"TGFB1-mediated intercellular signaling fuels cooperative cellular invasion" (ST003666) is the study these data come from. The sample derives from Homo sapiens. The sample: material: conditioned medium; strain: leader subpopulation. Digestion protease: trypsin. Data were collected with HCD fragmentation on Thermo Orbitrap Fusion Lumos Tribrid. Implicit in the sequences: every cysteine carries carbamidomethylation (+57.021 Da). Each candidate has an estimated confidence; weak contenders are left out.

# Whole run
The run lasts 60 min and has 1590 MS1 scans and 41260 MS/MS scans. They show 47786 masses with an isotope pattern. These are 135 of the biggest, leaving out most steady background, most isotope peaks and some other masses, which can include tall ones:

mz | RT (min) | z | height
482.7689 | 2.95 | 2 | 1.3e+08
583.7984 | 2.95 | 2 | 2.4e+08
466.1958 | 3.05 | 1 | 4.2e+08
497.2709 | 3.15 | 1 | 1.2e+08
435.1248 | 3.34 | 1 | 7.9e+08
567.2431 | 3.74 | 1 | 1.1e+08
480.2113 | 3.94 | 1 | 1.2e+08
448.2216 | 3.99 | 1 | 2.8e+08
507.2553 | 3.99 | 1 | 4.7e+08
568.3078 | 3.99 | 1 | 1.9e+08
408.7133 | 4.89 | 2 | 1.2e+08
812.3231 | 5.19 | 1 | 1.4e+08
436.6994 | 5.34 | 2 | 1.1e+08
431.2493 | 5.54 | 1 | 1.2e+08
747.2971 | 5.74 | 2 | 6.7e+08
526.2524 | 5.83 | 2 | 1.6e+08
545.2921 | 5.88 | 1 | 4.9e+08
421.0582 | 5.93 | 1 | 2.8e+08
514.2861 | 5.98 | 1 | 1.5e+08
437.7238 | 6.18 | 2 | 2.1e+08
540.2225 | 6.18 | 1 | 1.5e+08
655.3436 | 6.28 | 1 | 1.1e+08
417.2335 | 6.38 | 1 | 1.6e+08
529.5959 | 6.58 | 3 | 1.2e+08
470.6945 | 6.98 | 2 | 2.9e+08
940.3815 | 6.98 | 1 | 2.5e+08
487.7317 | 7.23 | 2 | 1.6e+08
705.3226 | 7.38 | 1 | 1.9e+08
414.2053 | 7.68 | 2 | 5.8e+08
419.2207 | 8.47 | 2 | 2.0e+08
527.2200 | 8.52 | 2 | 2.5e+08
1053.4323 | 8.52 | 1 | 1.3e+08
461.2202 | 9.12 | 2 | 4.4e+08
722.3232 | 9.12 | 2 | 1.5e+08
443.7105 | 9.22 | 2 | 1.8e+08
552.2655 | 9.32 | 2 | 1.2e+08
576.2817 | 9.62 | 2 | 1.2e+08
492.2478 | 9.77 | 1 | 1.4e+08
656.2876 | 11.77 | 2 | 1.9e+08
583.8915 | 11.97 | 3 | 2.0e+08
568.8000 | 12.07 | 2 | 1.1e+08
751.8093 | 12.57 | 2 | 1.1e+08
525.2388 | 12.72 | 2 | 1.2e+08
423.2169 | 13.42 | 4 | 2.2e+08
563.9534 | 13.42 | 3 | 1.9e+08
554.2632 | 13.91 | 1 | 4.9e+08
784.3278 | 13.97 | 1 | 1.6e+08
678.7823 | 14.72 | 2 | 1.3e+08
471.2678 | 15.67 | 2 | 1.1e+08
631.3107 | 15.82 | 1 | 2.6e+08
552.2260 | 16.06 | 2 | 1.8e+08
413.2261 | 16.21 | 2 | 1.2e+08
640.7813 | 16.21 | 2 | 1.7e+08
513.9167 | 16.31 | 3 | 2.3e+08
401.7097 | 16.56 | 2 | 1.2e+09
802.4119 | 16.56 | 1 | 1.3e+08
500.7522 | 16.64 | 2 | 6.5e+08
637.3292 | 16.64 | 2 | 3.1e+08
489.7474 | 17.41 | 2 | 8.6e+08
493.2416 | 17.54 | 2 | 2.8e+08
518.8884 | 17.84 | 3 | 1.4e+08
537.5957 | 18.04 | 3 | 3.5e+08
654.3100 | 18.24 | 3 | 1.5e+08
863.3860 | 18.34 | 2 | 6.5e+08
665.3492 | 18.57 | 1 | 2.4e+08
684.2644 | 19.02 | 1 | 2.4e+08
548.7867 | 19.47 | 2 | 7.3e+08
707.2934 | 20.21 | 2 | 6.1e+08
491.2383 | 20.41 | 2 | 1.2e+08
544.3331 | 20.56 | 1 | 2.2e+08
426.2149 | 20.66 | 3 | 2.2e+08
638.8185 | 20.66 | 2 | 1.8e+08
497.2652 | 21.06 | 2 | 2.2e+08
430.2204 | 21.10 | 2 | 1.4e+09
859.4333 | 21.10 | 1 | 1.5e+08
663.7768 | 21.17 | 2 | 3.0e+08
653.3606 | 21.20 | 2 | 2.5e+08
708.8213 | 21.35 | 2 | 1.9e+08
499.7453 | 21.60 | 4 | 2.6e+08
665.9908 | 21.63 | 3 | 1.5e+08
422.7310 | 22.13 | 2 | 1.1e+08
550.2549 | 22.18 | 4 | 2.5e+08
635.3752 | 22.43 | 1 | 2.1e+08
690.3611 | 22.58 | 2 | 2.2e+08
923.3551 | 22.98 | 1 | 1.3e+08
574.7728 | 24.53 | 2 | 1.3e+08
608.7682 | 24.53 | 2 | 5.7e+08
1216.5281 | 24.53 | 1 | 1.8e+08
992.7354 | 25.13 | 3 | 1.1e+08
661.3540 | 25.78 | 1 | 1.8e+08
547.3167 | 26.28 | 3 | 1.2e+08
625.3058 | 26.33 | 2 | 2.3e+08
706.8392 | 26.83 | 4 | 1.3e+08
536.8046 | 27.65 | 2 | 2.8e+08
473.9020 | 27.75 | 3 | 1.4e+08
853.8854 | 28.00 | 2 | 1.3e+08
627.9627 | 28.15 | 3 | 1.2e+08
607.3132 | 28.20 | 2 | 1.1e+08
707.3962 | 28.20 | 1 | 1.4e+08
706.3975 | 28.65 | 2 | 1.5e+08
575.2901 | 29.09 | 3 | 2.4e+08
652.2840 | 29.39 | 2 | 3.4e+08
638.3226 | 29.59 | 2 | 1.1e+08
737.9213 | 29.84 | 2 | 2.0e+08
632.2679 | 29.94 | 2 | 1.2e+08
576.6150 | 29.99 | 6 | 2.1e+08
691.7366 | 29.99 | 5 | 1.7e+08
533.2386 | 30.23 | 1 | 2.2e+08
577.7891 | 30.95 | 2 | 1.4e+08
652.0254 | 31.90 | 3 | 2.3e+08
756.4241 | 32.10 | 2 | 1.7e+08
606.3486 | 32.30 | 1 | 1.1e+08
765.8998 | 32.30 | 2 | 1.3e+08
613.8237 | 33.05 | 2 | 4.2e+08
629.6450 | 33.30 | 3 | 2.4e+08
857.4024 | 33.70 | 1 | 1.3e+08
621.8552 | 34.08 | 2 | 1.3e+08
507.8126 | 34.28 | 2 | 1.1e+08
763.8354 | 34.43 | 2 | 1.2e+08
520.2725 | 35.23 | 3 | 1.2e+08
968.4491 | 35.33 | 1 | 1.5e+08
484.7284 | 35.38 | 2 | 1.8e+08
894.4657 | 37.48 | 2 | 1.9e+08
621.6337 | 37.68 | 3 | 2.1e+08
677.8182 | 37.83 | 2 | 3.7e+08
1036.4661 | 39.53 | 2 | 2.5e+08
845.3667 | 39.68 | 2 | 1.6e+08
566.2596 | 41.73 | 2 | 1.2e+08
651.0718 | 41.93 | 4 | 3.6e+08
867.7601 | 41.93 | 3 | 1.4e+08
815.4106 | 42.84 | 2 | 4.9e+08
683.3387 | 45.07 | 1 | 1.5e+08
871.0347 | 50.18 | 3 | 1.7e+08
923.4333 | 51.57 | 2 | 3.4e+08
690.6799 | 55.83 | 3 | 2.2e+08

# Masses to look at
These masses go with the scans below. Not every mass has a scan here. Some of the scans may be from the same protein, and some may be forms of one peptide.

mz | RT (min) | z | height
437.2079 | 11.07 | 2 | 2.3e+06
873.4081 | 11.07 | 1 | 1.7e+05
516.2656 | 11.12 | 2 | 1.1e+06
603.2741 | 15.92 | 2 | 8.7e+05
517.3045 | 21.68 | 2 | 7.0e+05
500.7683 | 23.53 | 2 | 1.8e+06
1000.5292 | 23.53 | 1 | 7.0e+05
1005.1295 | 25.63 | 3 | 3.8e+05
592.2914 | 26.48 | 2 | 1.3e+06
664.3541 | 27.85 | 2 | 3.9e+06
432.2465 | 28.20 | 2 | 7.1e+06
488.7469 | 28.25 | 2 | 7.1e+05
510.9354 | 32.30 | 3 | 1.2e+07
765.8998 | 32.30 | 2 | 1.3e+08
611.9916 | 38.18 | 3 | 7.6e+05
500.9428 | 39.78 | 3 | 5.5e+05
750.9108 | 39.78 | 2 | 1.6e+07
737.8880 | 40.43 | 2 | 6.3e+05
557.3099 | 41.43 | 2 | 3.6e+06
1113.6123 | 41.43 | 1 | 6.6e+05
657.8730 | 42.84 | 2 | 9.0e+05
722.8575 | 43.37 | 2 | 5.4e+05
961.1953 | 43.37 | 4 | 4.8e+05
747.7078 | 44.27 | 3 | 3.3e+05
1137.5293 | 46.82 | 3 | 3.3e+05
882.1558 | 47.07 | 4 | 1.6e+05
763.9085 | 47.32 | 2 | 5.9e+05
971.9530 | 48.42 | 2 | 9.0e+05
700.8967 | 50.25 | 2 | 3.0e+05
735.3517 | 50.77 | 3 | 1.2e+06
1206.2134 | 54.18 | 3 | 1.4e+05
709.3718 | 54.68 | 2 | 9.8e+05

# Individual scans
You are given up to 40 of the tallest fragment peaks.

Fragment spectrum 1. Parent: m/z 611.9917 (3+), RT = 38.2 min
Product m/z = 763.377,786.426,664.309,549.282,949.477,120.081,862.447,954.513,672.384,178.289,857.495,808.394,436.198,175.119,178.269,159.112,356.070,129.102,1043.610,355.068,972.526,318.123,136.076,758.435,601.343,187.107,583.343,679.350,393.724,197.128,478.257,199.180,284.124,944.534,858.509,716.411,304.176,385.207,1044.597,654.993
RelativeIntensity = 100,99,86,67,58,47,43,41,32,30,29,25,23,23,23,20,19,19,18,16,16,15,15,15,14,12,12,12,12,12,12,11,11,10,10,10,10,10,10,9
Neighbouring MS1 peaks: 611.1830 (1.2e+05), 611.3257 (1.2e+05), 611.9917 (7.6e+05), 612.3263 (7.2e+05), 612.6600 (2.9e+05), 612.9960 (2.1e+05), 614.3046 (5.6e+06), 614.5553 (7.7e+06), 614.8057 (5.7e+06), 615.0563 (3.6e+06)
Candidate: FRVPTANVSVVDLTCR (prob. 99%)
Marked peaks: y1 = 175.119; y3 = 436.198; y4 = 549.282; y5 = 664.309; y6 = 763.377; y7 = 862.447; y8 = 949.477; b2 = 304.176; b5 = 601.343; b6 = 672.384; b7 = 786.426; b9 = 972.526; y2-NH3 = 318.123; b7-NH3++ = 385.207; b9-H2O = 954.513; b9-NH3++ = 478.257; a7 = 758.435; a9 = 944.534; int VS-CO = 159.112; int VS = 187.107; int VP = 197.128; imm(F) = 120.081

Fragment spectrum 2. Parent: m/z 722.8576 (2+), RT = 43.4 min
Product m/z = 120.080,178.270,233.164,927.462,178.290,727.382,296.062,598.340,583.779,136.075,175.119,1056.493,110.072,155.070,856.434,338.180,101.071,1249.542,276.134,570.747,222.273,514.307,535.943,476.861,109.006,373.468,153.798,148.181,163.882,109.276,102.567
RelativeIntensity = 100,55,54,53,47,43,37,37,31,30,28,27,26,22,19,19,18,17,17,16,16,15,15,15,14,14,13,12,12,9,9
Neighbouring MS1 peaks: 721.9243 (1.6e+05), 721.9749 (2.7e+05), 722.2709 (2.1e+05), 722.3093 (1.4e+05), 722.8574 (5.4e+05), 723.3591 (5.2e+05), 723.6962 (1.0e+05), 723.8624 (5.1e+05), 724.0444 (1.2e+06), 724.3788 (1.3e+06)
Candidate: LFQEAEEFLYR (prob. 99%)
Marked peaks: y1 = 175.119; y2 = 338.180; y4 = 598.340; y5 = 727.382; y6 = 856.434; y7 = 927.462; y8 = 1056.493; y9-H2O++ = 583.779; a2 = 233.164; int FQ = 276.134; imm(Q) = 101.071; imm(F) = 120.080; imm(Y) = 136.075

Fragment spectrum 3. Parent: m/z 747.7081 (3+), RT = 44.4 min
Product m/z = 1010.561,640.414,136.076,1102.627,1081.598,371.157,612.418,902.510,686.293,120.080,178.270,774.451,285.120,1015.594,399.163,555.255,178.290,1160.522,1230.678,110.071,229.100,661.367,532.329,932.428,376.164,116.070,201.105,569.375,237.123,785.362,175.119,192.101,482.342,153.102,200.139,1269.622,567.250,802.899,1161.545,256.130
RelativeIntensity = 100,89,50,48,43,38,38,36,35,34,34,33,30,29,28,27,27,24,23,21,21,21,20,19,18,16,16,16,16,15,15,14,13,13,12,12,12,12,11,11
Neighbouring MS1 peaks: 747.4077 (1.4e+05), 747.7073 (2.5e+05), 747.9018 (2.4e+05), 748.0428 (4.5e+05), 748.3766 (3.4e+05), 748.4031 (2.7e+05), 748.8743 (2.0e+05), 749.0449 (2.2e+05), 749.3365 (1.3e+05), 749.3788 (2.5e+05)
Candidate: RVIISAPSADAPMFVMGVNHE (prob. 99%)
Marked peaks: y2 = 285.120; y3 = 399.163; y5 = 555.255; y6 = 686.293; y7 = 785.362; y8 = 932.428; y10 = 1160.522; b4 = 482.342; b5 = 569.375; b6 = 640.414; b10 = 1010.561; b11 = 1081.598; b2-NH3++ = 120.080; a6 = 612.418; int PM-CO = 201.105; int PM = 229.100; int SAP = 256.130; int PSAD = 371.157; imm(H) = 110.071

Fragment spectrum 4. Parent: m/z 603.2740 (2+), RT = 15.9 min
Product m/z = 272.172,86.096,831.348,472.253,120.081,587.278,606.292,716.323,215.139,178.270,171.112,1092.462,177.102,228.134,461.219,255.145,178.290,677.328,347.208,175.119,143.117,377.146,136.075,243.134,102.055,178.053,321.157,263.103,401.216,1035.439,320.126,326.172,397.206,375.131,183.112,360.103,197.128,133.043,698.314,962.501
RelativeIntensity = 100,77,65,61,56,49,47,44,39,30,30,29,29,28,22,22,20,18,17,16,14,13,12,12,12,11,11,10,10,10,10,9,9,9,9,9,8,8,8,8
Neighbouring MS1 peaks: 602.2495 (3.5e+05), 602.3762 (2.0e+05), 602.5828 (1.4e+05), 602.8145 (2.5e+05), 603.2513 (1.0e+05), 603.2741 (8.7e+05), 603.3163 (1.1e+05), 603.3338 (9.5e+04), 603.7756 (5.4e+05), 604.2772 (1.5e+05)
Candidate: LGGFDEDAEPR (prob. 99%)
Marked peaks: y1 = 175.119; y2 = 272.172; y3 = 401.216; y4 = 472.253; y5 = 587.278; y6 = 716.323; y7 = 831.348; y9 = 1035.439; y10 = 1092.462; b2 = 171.112; b3 = 228.134; y2-NH3 = 255.145; y6-H2O = 698.314; a2 = 143.117; int FD = 263.103; int GFD = 320.126; int DED = 360.103; int GGFD = 377.146; imm(L/I) = 86.096; imm(E) = 102.055; imm(F) = 120.081

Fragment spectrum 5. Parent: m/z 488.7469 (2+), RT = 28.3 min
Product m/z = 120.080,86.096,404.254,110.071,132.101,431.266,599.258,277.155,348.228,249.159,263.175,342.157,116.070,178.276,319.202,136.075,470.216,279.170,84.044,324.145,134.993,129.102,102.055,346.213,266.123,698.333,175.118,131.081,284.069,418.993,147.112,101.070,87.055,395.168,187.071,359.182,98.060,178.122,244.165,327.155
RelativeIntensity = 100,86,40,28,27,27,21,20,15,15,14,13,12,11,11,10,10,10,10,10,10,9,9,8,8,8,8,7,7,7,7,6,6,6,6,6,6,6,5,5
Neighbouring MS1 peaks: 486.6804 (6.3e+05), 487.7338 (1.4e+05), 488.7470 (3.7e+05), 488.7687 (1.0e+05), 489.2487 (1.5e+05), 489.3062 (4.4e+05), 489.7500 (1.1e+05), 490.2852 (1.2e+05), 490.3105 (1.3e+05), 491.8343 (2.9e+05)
Candidate: GFHQEVFL (prob. 98%)
Marked peaks: y1 = 132.101; y2 = 279.170; b3 = 342.157; b4 = 470.216; b5 = 599.258; b6 = 698.333; b3-H2O = 324.145; int HQ = 266.123; int HQE = 395.168; imm(E-H2O) = 84.044; imm(L/I) = 86.096; imm(Q) = 101.070; imm(E) = 102.055; imm(H) = 110.071; imm(F) = 120.080

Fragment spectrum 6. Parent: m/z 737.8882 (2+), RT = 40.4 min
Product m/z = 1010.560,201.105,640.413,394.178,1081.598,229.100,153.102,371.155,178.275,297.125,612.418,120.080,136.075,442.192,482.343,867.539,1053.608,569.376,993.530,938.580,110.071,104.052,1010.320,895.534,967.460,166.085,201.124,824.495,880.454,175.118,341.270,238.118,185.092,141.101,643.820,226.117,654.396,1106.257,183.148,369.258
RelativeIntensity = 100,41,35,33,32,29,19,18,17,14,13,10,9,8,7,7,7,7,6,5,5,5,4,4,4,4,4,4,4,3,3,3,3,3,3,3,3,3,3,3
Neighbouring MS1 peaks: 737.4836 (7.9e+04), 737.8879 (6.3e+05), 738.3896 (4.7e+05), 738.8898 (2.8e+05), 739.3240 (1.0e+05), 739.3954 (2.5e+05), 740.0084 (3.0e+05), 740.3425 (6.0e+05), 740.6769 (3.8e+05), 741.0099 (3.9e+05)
Relative to scan 3, the neutral mass is about 766.34 Da lighter. The peaks in common include that scan's b4, b5, b6, b10 and b11. Shifted by that mass: that scan's y8 to 166.085 (y1 here), y10 to 394.178 (y3 here).
Candidate: RVIISAPSADAPMF (prob. 99%)
Marked peaks: y1 = 166.085; y2 = 297.125; y3 = 394.178; b3 = 369.258; b4 = 482.343; b5 = 569.376; b6 = 640.413; b8 = 824.495; b9 = 895.534; b10 = 1010.560; b11 = 1081.598; b10-NH3 = 993.530; a6 = 612.418; a9 = 867.539; a11 = 1053.608; int PS = 185.092; int PM-CO = 201.105; int IS = 201.124; int PM = 229.100; int PSAD = 371.155; int PSADA = 442.192; imm(M) = 104.052; imm(F) = 120.080

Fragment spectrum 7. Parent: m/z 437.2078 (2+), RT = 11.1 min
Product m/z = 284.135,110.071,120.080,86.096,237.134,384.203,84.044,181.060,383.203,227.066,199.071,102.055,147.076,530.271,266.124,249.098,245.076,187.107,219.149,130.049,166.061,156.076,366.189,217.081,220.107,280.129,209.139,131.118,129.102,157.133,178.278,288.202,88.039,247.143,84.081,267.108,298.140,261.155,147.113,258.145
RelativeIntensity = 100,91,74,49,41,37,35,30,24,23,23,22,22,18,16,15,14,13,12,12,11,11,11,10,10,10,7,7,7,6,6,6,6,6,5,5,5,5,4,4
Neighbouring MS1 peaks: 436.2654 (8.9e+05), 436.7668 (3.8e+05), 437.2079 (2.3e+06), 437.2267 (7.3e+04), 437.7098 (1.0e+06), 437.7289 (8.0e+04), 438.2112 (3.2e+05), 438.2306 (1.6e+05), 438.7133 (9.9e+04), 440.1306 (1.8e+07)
Candidate: EDVFVHQ (prob. 98%)
Marked peaks: y1 = 147.076; y2 = 284.135; y3 = 383.203; y4 = 530.271; b2 = 245.076; y1-NH3 = 130.049; y2-H2O = 266.124; y2-NH3 = 267.108; b2-H2O = 227.066; a1 = 102.055; a2 = 217.081; int VH-CO = 209.139; int VF-CO = 219.149; int VH = 237.134; int VF = 247.143; int FVH = 384.203; imm(E-H2O) = 84.044; imm(D) = 88.039; imm(H) = 110.071; imm(F) = 120.080

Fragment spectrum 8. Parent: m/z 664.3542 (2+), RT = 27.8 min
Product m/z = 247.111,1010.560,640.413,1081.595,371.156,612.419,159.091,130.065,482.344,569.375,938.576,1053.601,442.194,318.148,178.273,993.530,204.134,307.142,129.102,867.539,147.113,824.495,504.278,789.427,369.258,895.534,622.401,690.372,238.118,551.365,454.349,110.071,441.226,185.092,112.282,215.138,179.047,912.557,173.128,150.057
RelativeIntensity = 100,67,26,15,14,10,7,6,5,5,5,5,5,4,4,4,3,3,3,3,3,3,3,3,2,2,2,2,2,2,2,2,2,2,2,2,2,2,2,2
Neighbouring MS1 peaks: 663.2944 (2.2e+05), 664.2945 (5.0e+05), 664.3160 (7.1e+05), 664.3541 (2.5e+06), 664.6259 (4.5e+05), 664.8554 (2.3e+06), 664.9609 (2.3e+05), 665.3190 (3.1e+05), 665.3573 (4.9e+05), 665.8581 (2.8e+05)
Relative to scan 6, this peptide measures about 147.07 Da lighter. The peaks in common include scan 6's b3, b4, b5, b6, b8, b9, b10 and b11. Moved by the same mass: that scan's y2 to 150.057 (y1 here), y3 to 247.111 (y2 here).
Candidate: RVIISAPSADAPM (prob. 99%)
Marked peaks: y1 = 150.057; y2 = 247.111; y3 = 318.148; b3 = 369.258; b4 = 482.344; b5 = 569.375; b6 = 640.413; b8 = 824.495; b9 = 895.534; b10 = 1010.560; b11 = 1081.595; b5-H2O = 551.365; b6-H2O = 622.401; b10-NH3 = 993.530; a4 = 454.349; a6 = 612.419; a9 = 867.539; a11 = 1053.601; int PS = 185.092; int PSAD = 371.156; int PSADA = 442.194

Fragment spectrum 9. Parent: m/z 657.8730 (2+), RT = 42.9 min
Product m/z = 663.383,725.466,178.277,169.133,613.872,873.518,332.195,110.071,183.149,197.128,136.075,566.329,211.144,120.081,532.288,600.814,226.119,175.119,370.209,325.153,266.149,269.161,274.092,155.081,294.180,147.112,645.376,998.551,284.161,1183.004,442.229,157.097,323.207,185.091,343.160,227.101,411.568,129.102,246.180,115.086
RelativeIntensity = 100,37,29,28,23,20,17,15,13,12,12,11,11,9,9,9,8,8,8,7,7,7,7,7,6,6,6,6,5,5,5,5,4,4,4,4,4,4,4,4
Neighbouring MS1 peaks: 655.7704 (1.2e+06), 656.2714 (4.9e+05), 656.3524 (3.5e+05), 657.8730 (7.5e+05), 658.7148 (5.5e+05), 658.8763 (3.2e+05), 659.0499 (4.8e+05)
Candidate: ASSPVPLPPVTHL (prob. 99%)
Marked peaks: y2 = 269.161; y3 = 370.209; y5 = 566.329; y6 = 663.383; y6++ = 332.195; y8 = 873.518; b4 = 343.160; b5 = 442.229; y6-H2O = 645.376; b4-H2O = 325.153; int SP-CO = 157.097; int PV-CO = 169.133; int PL-CO = 183.149; int SP = 185.091; int PV = 197.128; int PL = 211.144; int SPV-H2O = 266.149; int SPV = 284.161; int PVP = 294.180; int PPVTH = 532.288; imm(H) = 110.071

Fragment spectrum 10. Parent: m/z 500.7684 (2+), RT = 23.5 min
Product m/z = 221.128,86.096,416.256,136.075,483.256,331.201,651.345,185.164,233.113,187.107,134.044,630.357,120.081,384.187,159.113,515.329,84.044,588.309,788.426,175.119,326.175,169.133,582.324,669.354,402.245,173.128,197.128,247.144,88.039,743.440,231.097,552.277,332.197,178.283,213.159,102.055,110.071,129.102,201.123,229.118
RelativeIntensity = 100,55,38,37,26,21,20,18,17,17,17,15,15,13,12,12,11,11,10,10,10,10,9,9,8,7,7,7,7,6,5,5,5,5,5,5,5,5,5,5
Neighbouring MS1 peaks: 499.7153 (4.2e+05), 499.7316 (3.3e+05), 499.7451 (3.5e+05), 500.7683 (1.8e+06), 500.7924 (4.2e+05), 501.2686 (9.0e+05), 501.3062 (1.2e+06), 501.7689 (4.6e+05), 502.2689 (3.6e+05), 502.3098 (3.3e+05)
Candidate: VPTANVSVVD (prob. 99%)
Marked peaks: y1 = 134.044; y2 = 233.113; b2 = 197.128; b5 = 483.256; b6 = 582.324; b7 = 669.354; b7-H2O = 651.345; a2 = 169.133; imm(D) = 88.039

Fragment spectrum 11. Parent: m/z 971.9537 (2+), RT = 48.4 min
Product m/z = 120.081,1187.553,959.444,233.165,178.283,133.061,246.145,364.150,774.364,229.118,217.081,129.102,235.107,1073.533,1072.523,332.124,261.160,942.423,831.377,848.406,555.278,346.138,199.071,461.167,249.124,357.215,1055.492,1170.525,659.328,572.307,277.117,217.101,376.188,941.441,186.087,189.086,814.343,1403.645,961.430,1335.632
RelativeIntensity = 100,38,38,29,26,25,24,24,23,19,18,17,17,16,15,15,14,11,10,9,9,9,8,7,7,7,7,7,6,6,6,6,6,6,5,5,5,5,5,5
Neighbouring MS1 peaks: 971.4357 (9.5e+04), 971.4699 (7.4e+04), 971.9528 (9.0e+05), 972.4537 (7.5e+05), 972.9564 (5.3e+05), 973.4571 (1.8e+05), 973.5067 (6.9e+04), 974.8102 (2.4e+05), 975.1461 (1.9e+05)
Candidate: KLDTNSDGQLDFSEFLN (prob. 99%)
Marked peaks: y1 = 133.061; y2 = 246.145; b3 = 357.215; b5 = 572.307; b6 = 659.328; b7 = 774.364; b8 = 831.377; b9 = 959.444; b10 = 1072.523; b11 = 1187.553; y2-NH3 = 229.118; y3-NH3 = 376.188; b5-NH3 = 555.278; b9-H2O = 941.441; b9-NH3 = 942.423; b10-NH3 = 1055.492; b11-NH3 = 1170.525; b13-H2O = 1403.645; int GQ = 186.087; int DT-CO = 189.086; int DT-H2O = 199.071; int DT = 217.081; int FL-CO = 233.165; int FS = 235.107; int EF-CO = 249.124; int FL = 261.160; int EF = 277.117; int FSE-H2O = 346.138; int FSE = 364.150; imm(F) = 120.081; b10 isotope = 1073.533

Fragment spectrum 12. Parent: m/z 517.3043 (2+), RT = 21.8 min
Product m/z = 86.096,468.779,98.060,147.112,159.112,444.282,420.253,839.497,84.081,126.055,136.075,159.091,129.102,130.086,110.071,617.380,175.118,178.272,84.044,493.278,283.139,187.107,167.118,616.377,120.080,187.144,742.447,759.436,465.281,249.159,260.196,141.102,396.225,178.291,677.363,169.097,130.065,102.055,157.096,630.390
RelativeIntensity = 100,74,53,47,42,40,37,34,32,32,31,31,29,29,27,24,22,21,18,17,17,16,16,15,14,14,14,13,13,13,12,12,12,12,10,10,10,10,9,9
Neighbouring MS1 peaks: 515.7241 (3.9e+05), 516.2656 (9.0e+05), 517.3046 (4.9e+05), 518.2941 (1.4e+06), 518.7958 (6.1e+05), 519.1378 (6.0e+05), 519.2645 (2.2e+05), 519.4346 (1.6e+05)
Candidate: PPPANLPSLK (prob. 99%)
Marked peaks: y1 = 147.112; y2 = 260.196; y4 = 444.282; y7 = 742.447; y8 = 839.497; y8++ = 420.253; y9++ = 468.779; y1-H2O = 129.102; y1-NH3 = 130.086; a2 = 167.118; int PA-CO = 141.102; int PA = 169.097; int PAN = 283.139; int PANL = 396.225; int PPANL = 493.278; imm(K-NH3) = 84.081; imm(L/I) = 86.096

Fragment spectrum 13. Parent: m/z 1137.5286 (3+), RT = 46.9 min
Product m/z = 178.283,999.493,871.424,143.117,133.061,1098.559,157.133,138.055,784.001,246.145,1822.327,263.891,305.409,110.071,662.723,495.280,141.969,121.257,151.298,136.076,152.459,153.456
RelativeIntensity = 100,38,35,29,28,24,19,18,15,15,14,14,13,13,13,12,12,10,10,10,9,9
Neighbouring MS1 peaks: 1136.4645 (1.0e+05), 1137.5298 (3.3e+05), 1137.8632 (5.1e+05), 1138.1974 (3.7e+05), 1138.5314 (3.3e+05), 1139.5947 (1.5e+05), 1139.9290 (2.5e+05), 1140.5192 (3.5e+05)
Candidate: GILGYTEHQVVSSDFNSDTHSSTFDAGAGIALN (prob. 60%); something else (prob. 40%)
Marked peaks: y1 = 133.061; y2 = 246.145; b8 = 871.424; b9 = 999.493; b10 = 1098.559; a2 = 143.117; imm(H) = 110.071; imm(Y) = 136.076

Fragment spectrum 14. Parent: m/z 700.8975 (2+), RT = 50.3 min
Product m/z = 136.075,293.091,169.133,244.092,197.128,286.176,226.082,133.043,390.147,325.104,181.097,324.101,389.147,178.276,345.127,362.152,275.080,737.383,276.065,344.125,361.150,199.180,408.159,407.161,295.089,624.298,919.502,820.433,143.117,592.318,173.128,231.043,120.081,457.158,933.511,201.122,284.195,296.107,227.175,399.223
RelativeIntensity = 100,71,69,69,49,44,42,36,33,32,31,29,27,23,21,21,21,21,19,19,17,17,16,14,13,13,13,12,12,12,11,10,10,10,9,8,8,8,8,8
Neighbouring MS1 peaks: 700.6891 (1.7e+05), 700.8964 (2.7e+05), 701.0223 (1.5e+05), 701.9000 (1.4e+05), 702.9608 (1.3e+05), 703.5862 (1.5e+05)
Candidate: GHAVNLLDVPVPVA (prob. 75%); something else (prob. 25%)
Marked peaks: y3 = 286.176; b6 = 592.318; b8 = 820.433; b9 = 919.502

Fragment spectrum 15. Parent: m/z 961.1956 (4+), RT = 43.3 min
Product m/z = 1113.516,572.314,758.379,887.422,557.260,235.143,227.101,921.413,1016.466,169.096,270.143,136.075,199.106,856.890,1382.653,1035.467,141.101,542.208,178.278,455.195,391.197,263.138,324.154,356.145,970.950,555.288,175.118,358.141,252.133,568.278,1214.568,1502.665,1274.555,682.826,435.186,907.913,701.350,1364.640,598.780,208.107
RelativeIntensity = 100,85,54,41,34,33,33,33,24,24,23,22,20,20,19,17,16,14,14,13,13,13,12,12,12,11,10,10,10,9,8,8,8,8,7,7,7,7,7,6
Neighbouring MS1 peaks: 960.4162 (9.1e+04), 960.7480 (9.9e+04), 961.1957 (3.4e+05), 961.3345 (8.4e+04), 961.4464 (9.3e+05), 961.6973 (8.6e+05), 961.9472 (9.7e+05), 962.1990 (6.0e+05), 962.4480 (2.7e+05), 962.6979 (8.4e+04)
Candidate: YVQPPEMIGPMRPEQFSDEVEPATPEEGEPATQR (prob. 90%)
Marked peaks: y1 = 175.118; y5 = 572.314; y6 = 701.350; y7 = 758.379; y8 = 887.422; y9 = 1016.466; y10 = 1113.516; y10++ = 557.260; y11 = 1214.568; y13 = 1382.653; b2 = 263.138; b3 = 391.197; y5-NH3 = 555.288; y11-H2O++ = 598.780; y13-H2O = 1364.640; y13-H2O++ = 682.826; b5-NH3 = 568.278; a2 = 235.143; int PA-CO = 141.101; int PA = 169.096; int TP = 199.106; int PE = 227.101; int PAT-H2O = 252.133; int PAT = 270.143; int PPE = 324.154; int PEE = 356.145; int PEM = 358.141; int PPEM = 455.195; int PEEGE = 542.208; imm(Y) = 136.075

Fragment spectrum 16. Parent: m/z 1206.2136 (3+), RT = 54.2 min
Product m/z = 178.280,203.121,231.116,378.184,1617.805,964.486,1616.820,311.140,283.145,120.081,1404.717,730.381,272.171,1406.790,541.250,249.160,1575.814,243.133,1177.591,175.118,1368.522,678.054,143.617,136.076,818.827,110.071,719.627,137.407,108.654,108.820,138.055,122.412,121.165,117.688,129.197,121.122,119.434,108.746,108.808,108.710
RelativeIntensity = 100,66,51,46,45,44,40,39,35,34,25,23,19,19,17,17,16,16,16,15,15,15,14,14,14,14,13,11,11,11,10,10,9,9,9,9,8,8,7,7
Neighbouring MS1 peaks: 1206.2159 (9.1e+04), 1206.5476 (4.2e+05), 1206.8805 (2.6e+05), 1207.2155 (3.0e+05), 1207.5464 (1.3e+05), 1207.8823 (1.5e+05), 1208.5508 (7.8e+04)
Candidate: MVFYIEACESGSMMNHLPDNINVYATTAANPR (prob. 90%)
Marked peaks: y1 = 175.118; y2 = 272.171; y7 = 730.381; y9 = 964.486; y11 = 1177.591; y13 = 1404.717; b2 = 231.116; b3 = 378.184; b4 = 541.250; a2 = 203.121; int IE = 243.133; int FY-CO = 283.145; int FY = 311.140; imm(H) = 110.071; imm(F) = 120.081; imm(Y) = 136.076

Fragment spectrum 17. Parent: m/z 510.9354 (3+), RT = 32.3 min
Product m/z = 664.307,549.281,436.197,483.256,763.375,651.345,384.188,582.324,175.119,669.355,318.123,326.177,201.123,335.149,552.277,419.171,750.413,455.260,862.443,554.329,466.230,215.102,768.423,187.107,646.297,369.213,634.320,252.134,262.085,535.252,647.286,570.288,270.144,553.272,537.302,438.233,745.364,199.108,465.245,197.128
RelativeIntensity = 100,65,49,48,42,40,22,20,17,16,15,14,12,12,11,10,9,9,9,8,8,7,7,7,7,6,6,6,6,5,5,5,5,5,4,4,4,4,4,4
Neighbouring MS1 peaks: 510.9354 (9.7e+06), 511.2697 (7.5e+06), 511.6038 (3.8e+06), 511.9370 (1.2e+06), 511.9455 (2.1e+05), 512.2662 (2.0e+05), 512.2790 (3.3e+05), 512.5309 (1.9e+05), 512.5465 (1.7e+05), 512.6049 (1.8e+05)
Against scan 1, this peptide measures about 303.17 Da lighter. Shared peaks include scan 1's y1, y3, y4, y5, y6 and y7. Moved by the same mass: that scan's b6 to 369.213 (b4 here), b7 to 483.256 (b5 here), b9 to 669.355 (b7 here).
Candidate: VPTANVSVVDLTCR (prob. 98%)
Marked peaks: y1 = 175.119; y2 = 335.149; y3 = 436.197; y4 = 549.281; y5 = 664.307; y6 = 763.375; y7 = 862.443; b2 = 197.128; b4 = 369.213; b5 = 483.256; b6 = 582.324; b7 = 669.355; b8 = 768.423; y2-NH3 = 318.123; y3-NH3 = 419.171; y5-H2O = 646.297; y5-NH3 = 647.286; y6-H2O = 745.364; b5-H2O = 465.245; b5-NH3 = 466.230; b7-H2O = 651.345; b8-H2O = 750.413; a5 = 455.260; a6 = 554.329; int VS = 187.107; int PT = 199.108; int VD = 215.102; int PTA-H2O = 252.134; int TC = 262.085; int PTA = 270.144; int PTAN = 384.188; int PTANVS = 570.288

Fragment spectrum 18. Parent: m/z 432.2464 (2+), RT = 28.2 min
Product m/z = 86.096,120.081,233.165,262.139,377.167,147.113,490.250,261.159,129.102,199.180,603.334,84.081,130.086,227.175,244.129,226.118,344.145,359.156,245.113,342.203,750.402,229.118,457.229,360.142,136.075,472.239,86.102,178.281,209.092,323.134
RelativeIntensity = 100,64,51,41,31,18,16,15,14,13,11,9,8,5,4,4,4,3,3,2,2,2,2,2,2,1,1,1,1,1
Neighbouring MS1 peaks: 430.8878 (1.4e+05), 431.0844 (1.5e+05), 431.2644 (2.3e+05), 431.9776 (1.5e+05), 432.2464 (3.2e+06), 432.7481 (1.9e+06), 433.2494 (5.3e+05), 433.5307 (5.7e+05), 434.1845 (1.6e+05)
Candidate: LFIIDDK (prob. 99%)
Marked peaks: y1 = 147.113; y2 = 262.139; y3 = 377.167; y4 = 490.250; y5 = 603.334; y6 = 750.402; b2 = 261.159; y1-H2O = 129.102; y1-NH3 = 130.086; y2-H2O = 244.129; y2-NH3 = 245.113; y3-H2O = 359.156; y3-NH3 = 360.142; y4-H2O = 472.239; a2 = 233.165; int II-CO = 199.180; int II = 227.175; int ID = 229.118; int IID = 342.203; int IDD = 344.145; int IIDD = 457.229; imm(K-NH3) = 84.081; imm(L/I) = 86.096; imm(F) = 120.081

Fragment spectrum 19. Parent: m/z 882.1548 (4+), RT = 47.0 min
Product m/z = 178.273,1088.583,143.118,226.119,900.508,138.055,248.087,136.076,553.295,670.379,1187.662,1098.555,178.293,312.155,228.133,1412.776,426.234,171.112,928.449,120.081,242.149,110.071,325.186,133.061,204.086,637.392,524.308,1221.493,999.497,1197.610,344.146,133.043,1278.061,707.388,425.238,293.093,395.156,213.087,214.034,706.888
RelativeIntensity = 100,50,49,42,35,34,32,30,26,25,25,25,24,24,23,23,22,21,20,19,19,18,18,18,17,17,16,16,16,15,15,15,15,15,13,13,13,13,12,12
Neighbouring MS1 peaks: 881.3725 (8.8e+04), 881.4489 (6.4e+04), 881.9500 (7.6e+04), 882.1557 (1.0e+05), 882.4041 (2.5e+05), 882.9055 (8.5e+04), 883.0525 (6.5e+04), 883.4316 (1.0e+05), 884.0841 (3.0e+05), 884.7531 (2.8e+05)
Candidate: GILGYTEHQVVSSDFNSDTHSSTFDAGAGIALND (prob. 60%); something else (prob. 40%)
Marked peaks: y2 = 248.087; b2 = 171.112; b9 = 999.497; b10 = 1098.555; y3-NH3 = 344.146; a2 = 143.118; int AGI = 242.149; imm(H) = 110.071; imm(F) = 120.081; imm(Y) = 136.076

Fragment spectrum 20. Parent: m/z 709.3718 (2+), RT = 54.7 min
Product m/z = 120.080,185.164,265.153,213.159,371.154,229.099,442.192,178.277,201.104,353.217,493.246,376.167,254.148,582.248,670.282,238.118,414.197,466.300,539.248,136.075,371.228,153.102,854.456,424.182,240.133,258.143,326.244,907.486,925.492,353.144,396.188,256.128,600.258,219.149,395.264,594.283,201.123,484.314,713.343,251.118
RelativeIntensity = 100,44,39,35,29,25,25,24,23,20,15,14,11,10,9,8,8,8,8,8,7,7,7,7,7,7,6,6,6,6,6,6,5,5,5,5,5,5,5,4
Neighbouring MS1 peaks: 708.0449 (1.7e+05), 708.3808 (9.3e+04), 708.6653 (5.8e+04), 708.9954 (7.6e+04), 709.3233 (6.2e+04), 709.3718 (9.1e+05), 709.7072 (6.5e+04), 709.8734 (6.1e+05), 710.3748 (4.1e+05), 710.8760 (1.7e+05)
Candidate: VIISAPSADAPMFV (prob. 99%)
Marked peaks: y2 = 265.153; y3 = 396.188; y4 = 493.246; b2 = 213.159; b3 = 326.244; b5 = 484.314; b9 = 854.456; b10 = 925.492; b4-H2O = 395.264; b5-H2O = 466.300; b10-H2O = 907.486; a2 = 185.164; int PM-CO = 201.104; int IS = 201.123; int PM = 229.099; int SAP-H2O = 238.118; int SAP = 256.128; int PSAD = 371.154; int PMF = 376.167; int PSADA = 442.192; int PSADAP = 539.248; imm(F) = 120.080

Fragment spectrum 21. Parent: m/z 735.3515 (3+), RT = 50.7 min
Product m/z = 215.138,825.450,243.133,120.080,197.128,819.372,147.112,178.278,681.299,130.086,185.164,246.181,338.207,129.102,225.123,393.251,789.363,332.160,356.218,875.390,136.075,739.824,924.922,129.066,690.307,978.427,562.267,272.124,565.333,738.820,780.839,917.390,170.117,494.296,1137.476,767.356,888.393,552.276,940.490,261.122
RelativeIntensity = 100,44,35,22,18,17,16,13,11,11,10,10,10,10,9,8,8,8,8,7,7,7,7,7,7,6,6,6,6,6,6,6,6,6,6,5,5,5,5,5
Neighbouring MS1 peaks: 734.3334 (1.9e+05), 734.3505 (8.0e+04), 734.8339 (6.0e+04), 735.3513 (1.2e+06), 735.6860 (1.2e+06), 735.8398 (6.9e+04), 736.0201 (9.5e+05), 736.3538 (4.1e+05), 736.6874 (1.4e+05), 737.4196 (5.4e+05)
Candidate: EILVGDVGQTVDDPYATFVK with a calcium ion in place of two protons (+37.947 Da); the site is not settled (prob. 90%)
Marked peaks: y1 = 147.112; y2 = 246.181; y3 = 393.251; y3++ = 197.128; y4 = 494.296; y5 = 565.333; y7 = 825.450; y8 = 978.427; y13++ = 739.824; y14++ = 789.363; y16++ = 875.390; y17++ = 924.922; b2 = 243.133; b3 = 356.218; y1-H2O = 129.102; y1-NH3 = 130.086; y14-NH3++ = 780.839; b2-H2O = 225.123; b3-H2O = 338.207; a2 = 215.138; int PY = 261.122; int VGD = 272.124; int PYA = 332.160; imm(F) = 120.080; imm(Y) = 136.075

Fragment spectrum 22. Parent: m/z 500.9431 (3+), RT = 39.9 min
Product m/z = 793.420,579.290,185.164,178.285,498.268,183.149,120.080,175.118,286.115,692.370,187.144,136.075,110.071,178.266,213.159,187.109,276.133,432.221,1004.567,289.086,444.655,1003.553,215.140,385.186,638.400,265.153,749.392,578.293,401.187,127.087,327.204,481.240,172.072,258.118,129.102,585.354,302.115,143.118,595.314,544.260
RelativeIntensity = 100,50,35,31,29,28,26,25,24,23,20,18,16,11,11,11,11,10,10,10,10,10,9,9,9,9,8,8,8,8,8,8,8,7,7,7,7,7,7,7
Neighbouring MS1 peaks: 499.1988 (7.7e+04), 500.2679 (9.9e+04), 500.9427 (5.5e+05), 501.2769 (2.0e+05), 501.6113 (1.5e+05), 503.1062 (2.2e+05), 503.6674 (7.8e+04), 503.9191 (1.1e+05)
Candidate: VINGNPITIFQER (prob. 99%)
Marked peaks: y1 = 175.118; y3 = 432.221; y4 = 579.290; y5 = 692.370; y6 = 793.420; y8 = 1003.553; b2 = 213.159; b3 = 327.204; b5 = 498.268; b6 = 595.314; b5-NH3 = 481.240; b6-NH3 = 578.293; a2 = 185.164; int NG = 172.072; int IT-CO = 187.144; int IT = 215.140; int FQ = 276.133; int NGN = 286.115; imm(F) = 120.080

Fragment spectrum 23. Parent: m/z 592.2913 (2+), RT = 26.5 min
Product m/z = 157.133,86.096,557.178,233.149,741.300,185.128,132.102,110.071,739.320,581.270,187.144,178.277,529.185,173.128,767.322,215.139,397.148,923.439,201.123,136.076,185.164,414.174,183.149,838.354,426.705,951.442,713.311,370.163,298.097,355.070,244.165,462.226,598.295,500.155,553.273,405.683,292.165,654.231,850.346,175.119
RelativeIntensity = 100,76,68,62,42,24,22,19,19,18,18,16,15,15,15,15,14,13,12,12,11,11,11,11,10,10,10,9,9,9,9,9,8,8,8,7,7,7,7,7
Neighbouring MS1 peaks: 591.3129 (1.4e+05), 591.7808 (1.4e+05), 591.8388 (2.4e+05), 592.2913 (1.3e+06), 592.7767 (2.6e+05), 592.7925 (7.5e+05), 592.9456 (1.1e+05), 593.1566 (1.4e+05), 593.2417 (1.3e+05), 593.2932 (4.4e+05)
Candidate: ALGSDHCPITL (prob. 99%)
Marked peaks: y1 = 132.102; y2 = 233.149; b2 = 185.128; b6 = 581.270; b7 = 741.300; b8 = 838.354; b9 = 951.442; y2-H2O = 215.139; a2 = 157.133; a6 = 553.273; a9 = 923.439; int HC = 298.097; int GSDH = 397.148; int SDHC = 500.155; imm(L/I) = 86.096; imm(H) = 110.071

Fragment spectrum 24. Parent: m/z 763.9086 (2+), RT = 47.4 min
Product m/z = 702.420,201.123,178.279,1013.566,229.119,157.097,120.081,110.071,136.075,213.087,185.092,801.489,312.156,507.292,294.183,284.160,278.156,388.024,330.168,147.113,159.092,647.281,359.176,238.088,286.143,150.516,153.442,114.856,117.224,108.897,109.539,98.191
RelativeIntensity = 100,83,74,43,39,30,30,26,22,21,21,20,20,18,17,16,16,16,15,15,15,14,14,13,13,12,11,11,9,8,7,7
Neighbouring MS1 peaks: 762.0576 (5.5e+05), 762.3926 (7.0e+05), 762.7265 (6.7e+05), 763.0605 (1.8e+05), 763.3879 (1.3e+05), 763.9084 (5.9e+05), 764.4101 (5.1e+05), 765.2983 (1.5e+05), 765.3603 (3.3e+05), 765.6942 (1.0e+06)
Candidate: DLTPSPDVPLTIMK (prob. 99%)
Marked peaks: y1 = 147.113; y2 = 278.156; y6 = 702.420; y7 = 801.489; y9 = 1013.566; y9++ = 507.292; b2 = 229.119; b3 = 330.168; b3-H2O = 312.156; a2 = 201.123; int PS-CO = 157.097; int PS = 185.092; int PD = 213.087; int TPS = 286.143

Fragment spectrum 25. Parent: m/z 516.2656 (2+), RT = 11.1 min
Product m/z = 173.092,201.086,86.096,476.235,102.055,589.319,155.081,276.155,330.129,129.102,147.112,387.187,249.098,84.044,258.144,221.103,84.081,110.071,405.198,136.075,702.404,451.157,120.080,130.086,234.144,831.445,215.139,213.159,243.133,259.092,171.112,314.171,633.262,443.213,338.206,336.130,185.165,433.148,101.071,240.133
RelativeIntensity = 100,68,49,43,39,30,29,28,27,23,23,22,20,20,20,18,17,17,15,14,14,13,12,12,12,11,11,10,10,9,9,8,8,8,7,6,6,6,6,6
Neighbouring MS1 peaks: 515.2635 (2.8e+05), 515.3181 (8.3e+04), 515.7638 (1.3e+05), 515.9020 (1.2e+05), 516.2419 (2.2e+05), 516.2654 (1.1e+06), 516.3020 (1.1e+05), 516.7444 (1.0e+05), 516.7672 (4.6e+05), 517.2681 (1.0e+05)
Candidate: AEELLAEEK (prob. 99%)
Marked peaks: y1 = 147.112; y2 = 276.155; y3 = 405.198; y4 = 476.235; y5 = 589.319; y6 = 702.404; y7 = 831.445; b2 = 201.086; b3 = 330.129; b4 = 443.213; y1-H2O = 129.102; y1-NH3 = 130.086; y2-H2O = 258.144; y3-H2O = 387.187; a2 = 173.092; int EL-CO = 215.139; int EL = 243.133; int EE = 259.092; int LAE = 314.171; imm(E-H2O) = 84.044; imm(K-NH3) = 84.081; imm(L/I) = 86.096; imm(E) = 102.055

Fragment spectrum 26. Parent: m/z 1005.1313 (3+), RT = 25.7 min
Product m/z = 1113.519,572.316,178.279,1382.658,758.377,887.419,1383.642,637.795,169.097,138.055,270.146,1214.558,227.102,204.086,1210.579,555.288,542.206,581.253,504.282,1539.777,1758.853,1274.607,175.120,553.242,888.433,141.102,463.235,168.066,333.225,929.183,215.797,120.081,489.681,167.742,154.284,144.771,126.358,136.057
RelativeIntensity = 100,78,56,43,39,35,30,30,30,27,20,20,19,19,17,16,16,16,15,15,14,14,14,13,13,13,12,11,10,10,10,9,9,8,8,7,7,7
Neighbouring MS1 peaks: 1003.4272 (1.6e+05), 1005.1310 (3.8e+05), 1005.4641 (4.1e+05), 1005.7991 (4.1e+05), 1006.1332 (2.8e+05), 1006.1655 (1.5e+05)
Against scan 15, the neutral mass is about 828.38 Da lighter. Recurring here: scan 15's y1, y5, y7, y8, y10, y11 and y13.
Candidate: IGPM(ox)RPEQFSDEVEPATPEEGEPATQR (prob. 75%); IGP(ox)MRPEQFSDEVEPATPEEGEPATQR (prob. 5%); IGPMRP(ox)EQFSDEVEPATPEEGEPATQR (prob. 5%)
The peaks do not settle the modification site.
Marked peaks (first sequence): y1 = 175.120; y5 = 572.316; y7 = 758.377; y8 = 887.419; y10 = 1113.519; y11 = 1214.558; y13 = 1382.658; b8++ = 463.235; b11 = 1274.607; b11++ = 637.795; y5-NH3 = 555.288; int PA-CO = 141.102; int PA = 169.097; int PE = 227.102; int PAT = 270.146; imm(F) = 120.081

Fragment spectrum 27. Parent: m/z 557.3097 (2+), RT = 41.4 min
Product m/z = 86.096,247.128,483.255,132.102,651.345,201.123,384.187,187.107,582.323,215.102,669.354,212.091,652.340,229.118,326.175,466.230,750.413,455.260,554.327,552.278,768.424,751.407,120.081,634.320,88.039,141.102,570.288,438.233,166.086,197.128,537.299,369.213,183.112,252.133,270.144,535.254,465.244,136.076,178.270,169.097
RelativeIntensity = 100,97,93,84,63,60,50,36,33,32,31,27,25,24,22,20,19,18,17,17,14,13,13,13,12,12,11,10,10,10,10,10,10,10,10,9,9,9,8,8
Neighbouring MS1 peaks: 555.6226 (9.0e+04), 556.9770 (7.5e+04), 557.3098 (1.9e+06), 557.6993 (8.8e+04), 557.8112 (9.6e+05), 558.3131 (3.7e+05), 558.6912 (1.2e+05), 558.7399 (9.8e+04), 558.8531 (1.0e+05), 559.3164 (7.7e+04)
Compared with scan 10, the neutral mass is about 113.08 Da heavier. The peaks in common include that scan's b2, b5, b6 and b7. Shifted by that mass: scan 10's y1 to 247.128 (y2 here).
Candidate: VPTANVSVVDL (prob. 99%)
Marked peaks: y1 = 132.102; y2 = 247.128; b2 = 197.128; b4 = 369.213; b5 = 483.255; b6 = 582.323; b7 = 669.354; b8 = 768.424; y2-H2O = 229.118; b5-H2O = 465.244; b5-NH3 = 466.230; b7-H2O = 651.345; b8-H2O = 750.413; a5 = 455.260; a6 = 554.327; int VS-H2O = 169.097; int VS = 187.107; int VD = 215.102; int PTA-H2O = 252.133; int PTA = 270.144; int PTAN = 384.187; int PTANVS = 570.288; imm(L/I) = 86.096; imm(D) = 88.039

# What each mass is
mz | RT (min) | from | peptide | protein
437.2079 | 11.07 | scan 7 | EDVFVHQ | YBX1 (or a close relative)
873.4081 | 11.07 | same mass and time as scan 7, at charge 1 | EDVFVHQ | YBX1 (or a close relative)
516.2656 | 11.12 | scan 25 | AEELLAEEK | DNM1L
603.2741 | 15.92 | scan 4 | LGGFDEDAEPR | SDF4
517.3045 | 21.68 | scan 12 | PPPANLPSLK | PRRC2A (or a close relative)
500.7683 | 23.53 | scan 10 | VPTANVSVVD | GAPDH
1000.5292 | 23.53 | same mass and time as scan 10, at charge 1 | VPTANVSVVD | GAPDH
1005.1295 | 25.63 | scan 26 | IGPM(ox)RPEQFSDEVEPATPEEGEPATQR (site uncertain) | GAGE12G (or a close relative)
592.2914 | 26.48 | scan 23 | ALGSDHCPITL | APEX1
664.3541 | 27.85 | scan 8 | RVIISAPSADAPM | GAPDH
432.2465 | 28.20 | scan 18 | LFIIDDK | PRDX1 (or a close relative)
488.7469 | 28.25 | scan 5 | GFHQEVFL | SDF4
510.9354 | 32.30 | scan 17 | VPTANVSVVDLTCR | GAPDH
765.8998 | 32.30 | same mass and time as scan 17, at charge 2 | VPTANVSVVDLTCR | GAPDH
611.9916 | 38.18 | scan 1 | FRVPTANVSVVDLTCR | GAPDH
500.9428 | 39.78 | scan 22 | VINGNPITIFQER | GAPDH
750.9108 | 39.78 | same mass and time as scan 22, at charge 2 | VINGNPITIFQER | GAPDH
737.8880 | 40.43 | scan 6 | RVIISAPSADAPMF | GAPDH
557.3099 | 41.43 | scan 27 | VPTANVSVVDL | GAPDH
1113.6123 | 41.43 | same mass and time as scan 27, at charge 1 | VPTANVSVVDL | GAPDH
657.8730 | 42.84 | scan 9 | ASSPVPLPPVTHL | LGMN
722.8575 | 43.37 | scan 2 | LFQEAEEFLYR | PSME2
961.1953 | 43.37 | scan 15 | YVQPPEMIGPMRPEQFSDEVEPATPEEGEPATQR | GAGE12G (or a close relative)
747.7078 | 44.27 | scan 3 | RVIISAPSADAPMFVMGVNHE | GAPDH
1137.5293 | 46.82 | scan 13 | GILGYTEHQVVSSDFNSDTHSSTFDAGAGIALN (uncertain) | GAPDH, if the peptide is right
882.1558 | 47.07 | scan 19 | GILGYTEHQVVSSDFNSDTHSSTFDAGAGIALND (uncertain) | GAPDH, if the peptide is right
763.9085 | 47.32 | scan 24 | DLTPSPDVPLTIMK | LGMN
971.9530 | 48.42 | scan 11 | KLDTNSDGQLDFSEFLN | S100A11
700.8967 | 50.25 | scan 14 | GHAVNLLDVPVPVA (uncertain) | DNM1L, if the peptide is right
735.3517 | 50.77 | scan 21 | EILVGDVGQTVDDPYATFVK with a calcium ion in place of two protons (+37.947 Da); the site is not settled | CFL1
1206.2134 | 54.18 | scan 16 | MVFYIEACESGSMMNHLPDNINVYATTAANPR | LGMN
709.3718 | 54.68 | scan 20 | VIISAPSADAPMFV | GAPDH

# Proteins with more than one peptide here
- Scans 1, 3, 6, 8, 10, 17, 20, 22 and 27: 9 peptides of Glyceraldehyde-3-phosphate dehydrogenase (GAPDH, P04406). These scans cover residues 68-80, 118-138 and 233-248 of its 335 residues. Scans 13 and 19 may belong here too.
- Scans 4 and 5: 2 peptides of 45 kDa calcium-binding protein (SDF4, Q9BRK5). These scans cover residues 76-83 and 87-97 of its 362 residues.
- Scans 9, 16 and 24: 3 peptides of Legumain (LGMN, Q99538). These scans cover residues 182-213 and 290-316 of its 433 residues.
- Scans 15 and 26: 2 peptides of G antigen 12G (GAGE12G, P0CL81). These scans cover residues 17-50 of its 117 residues. Each could also come from a close relative.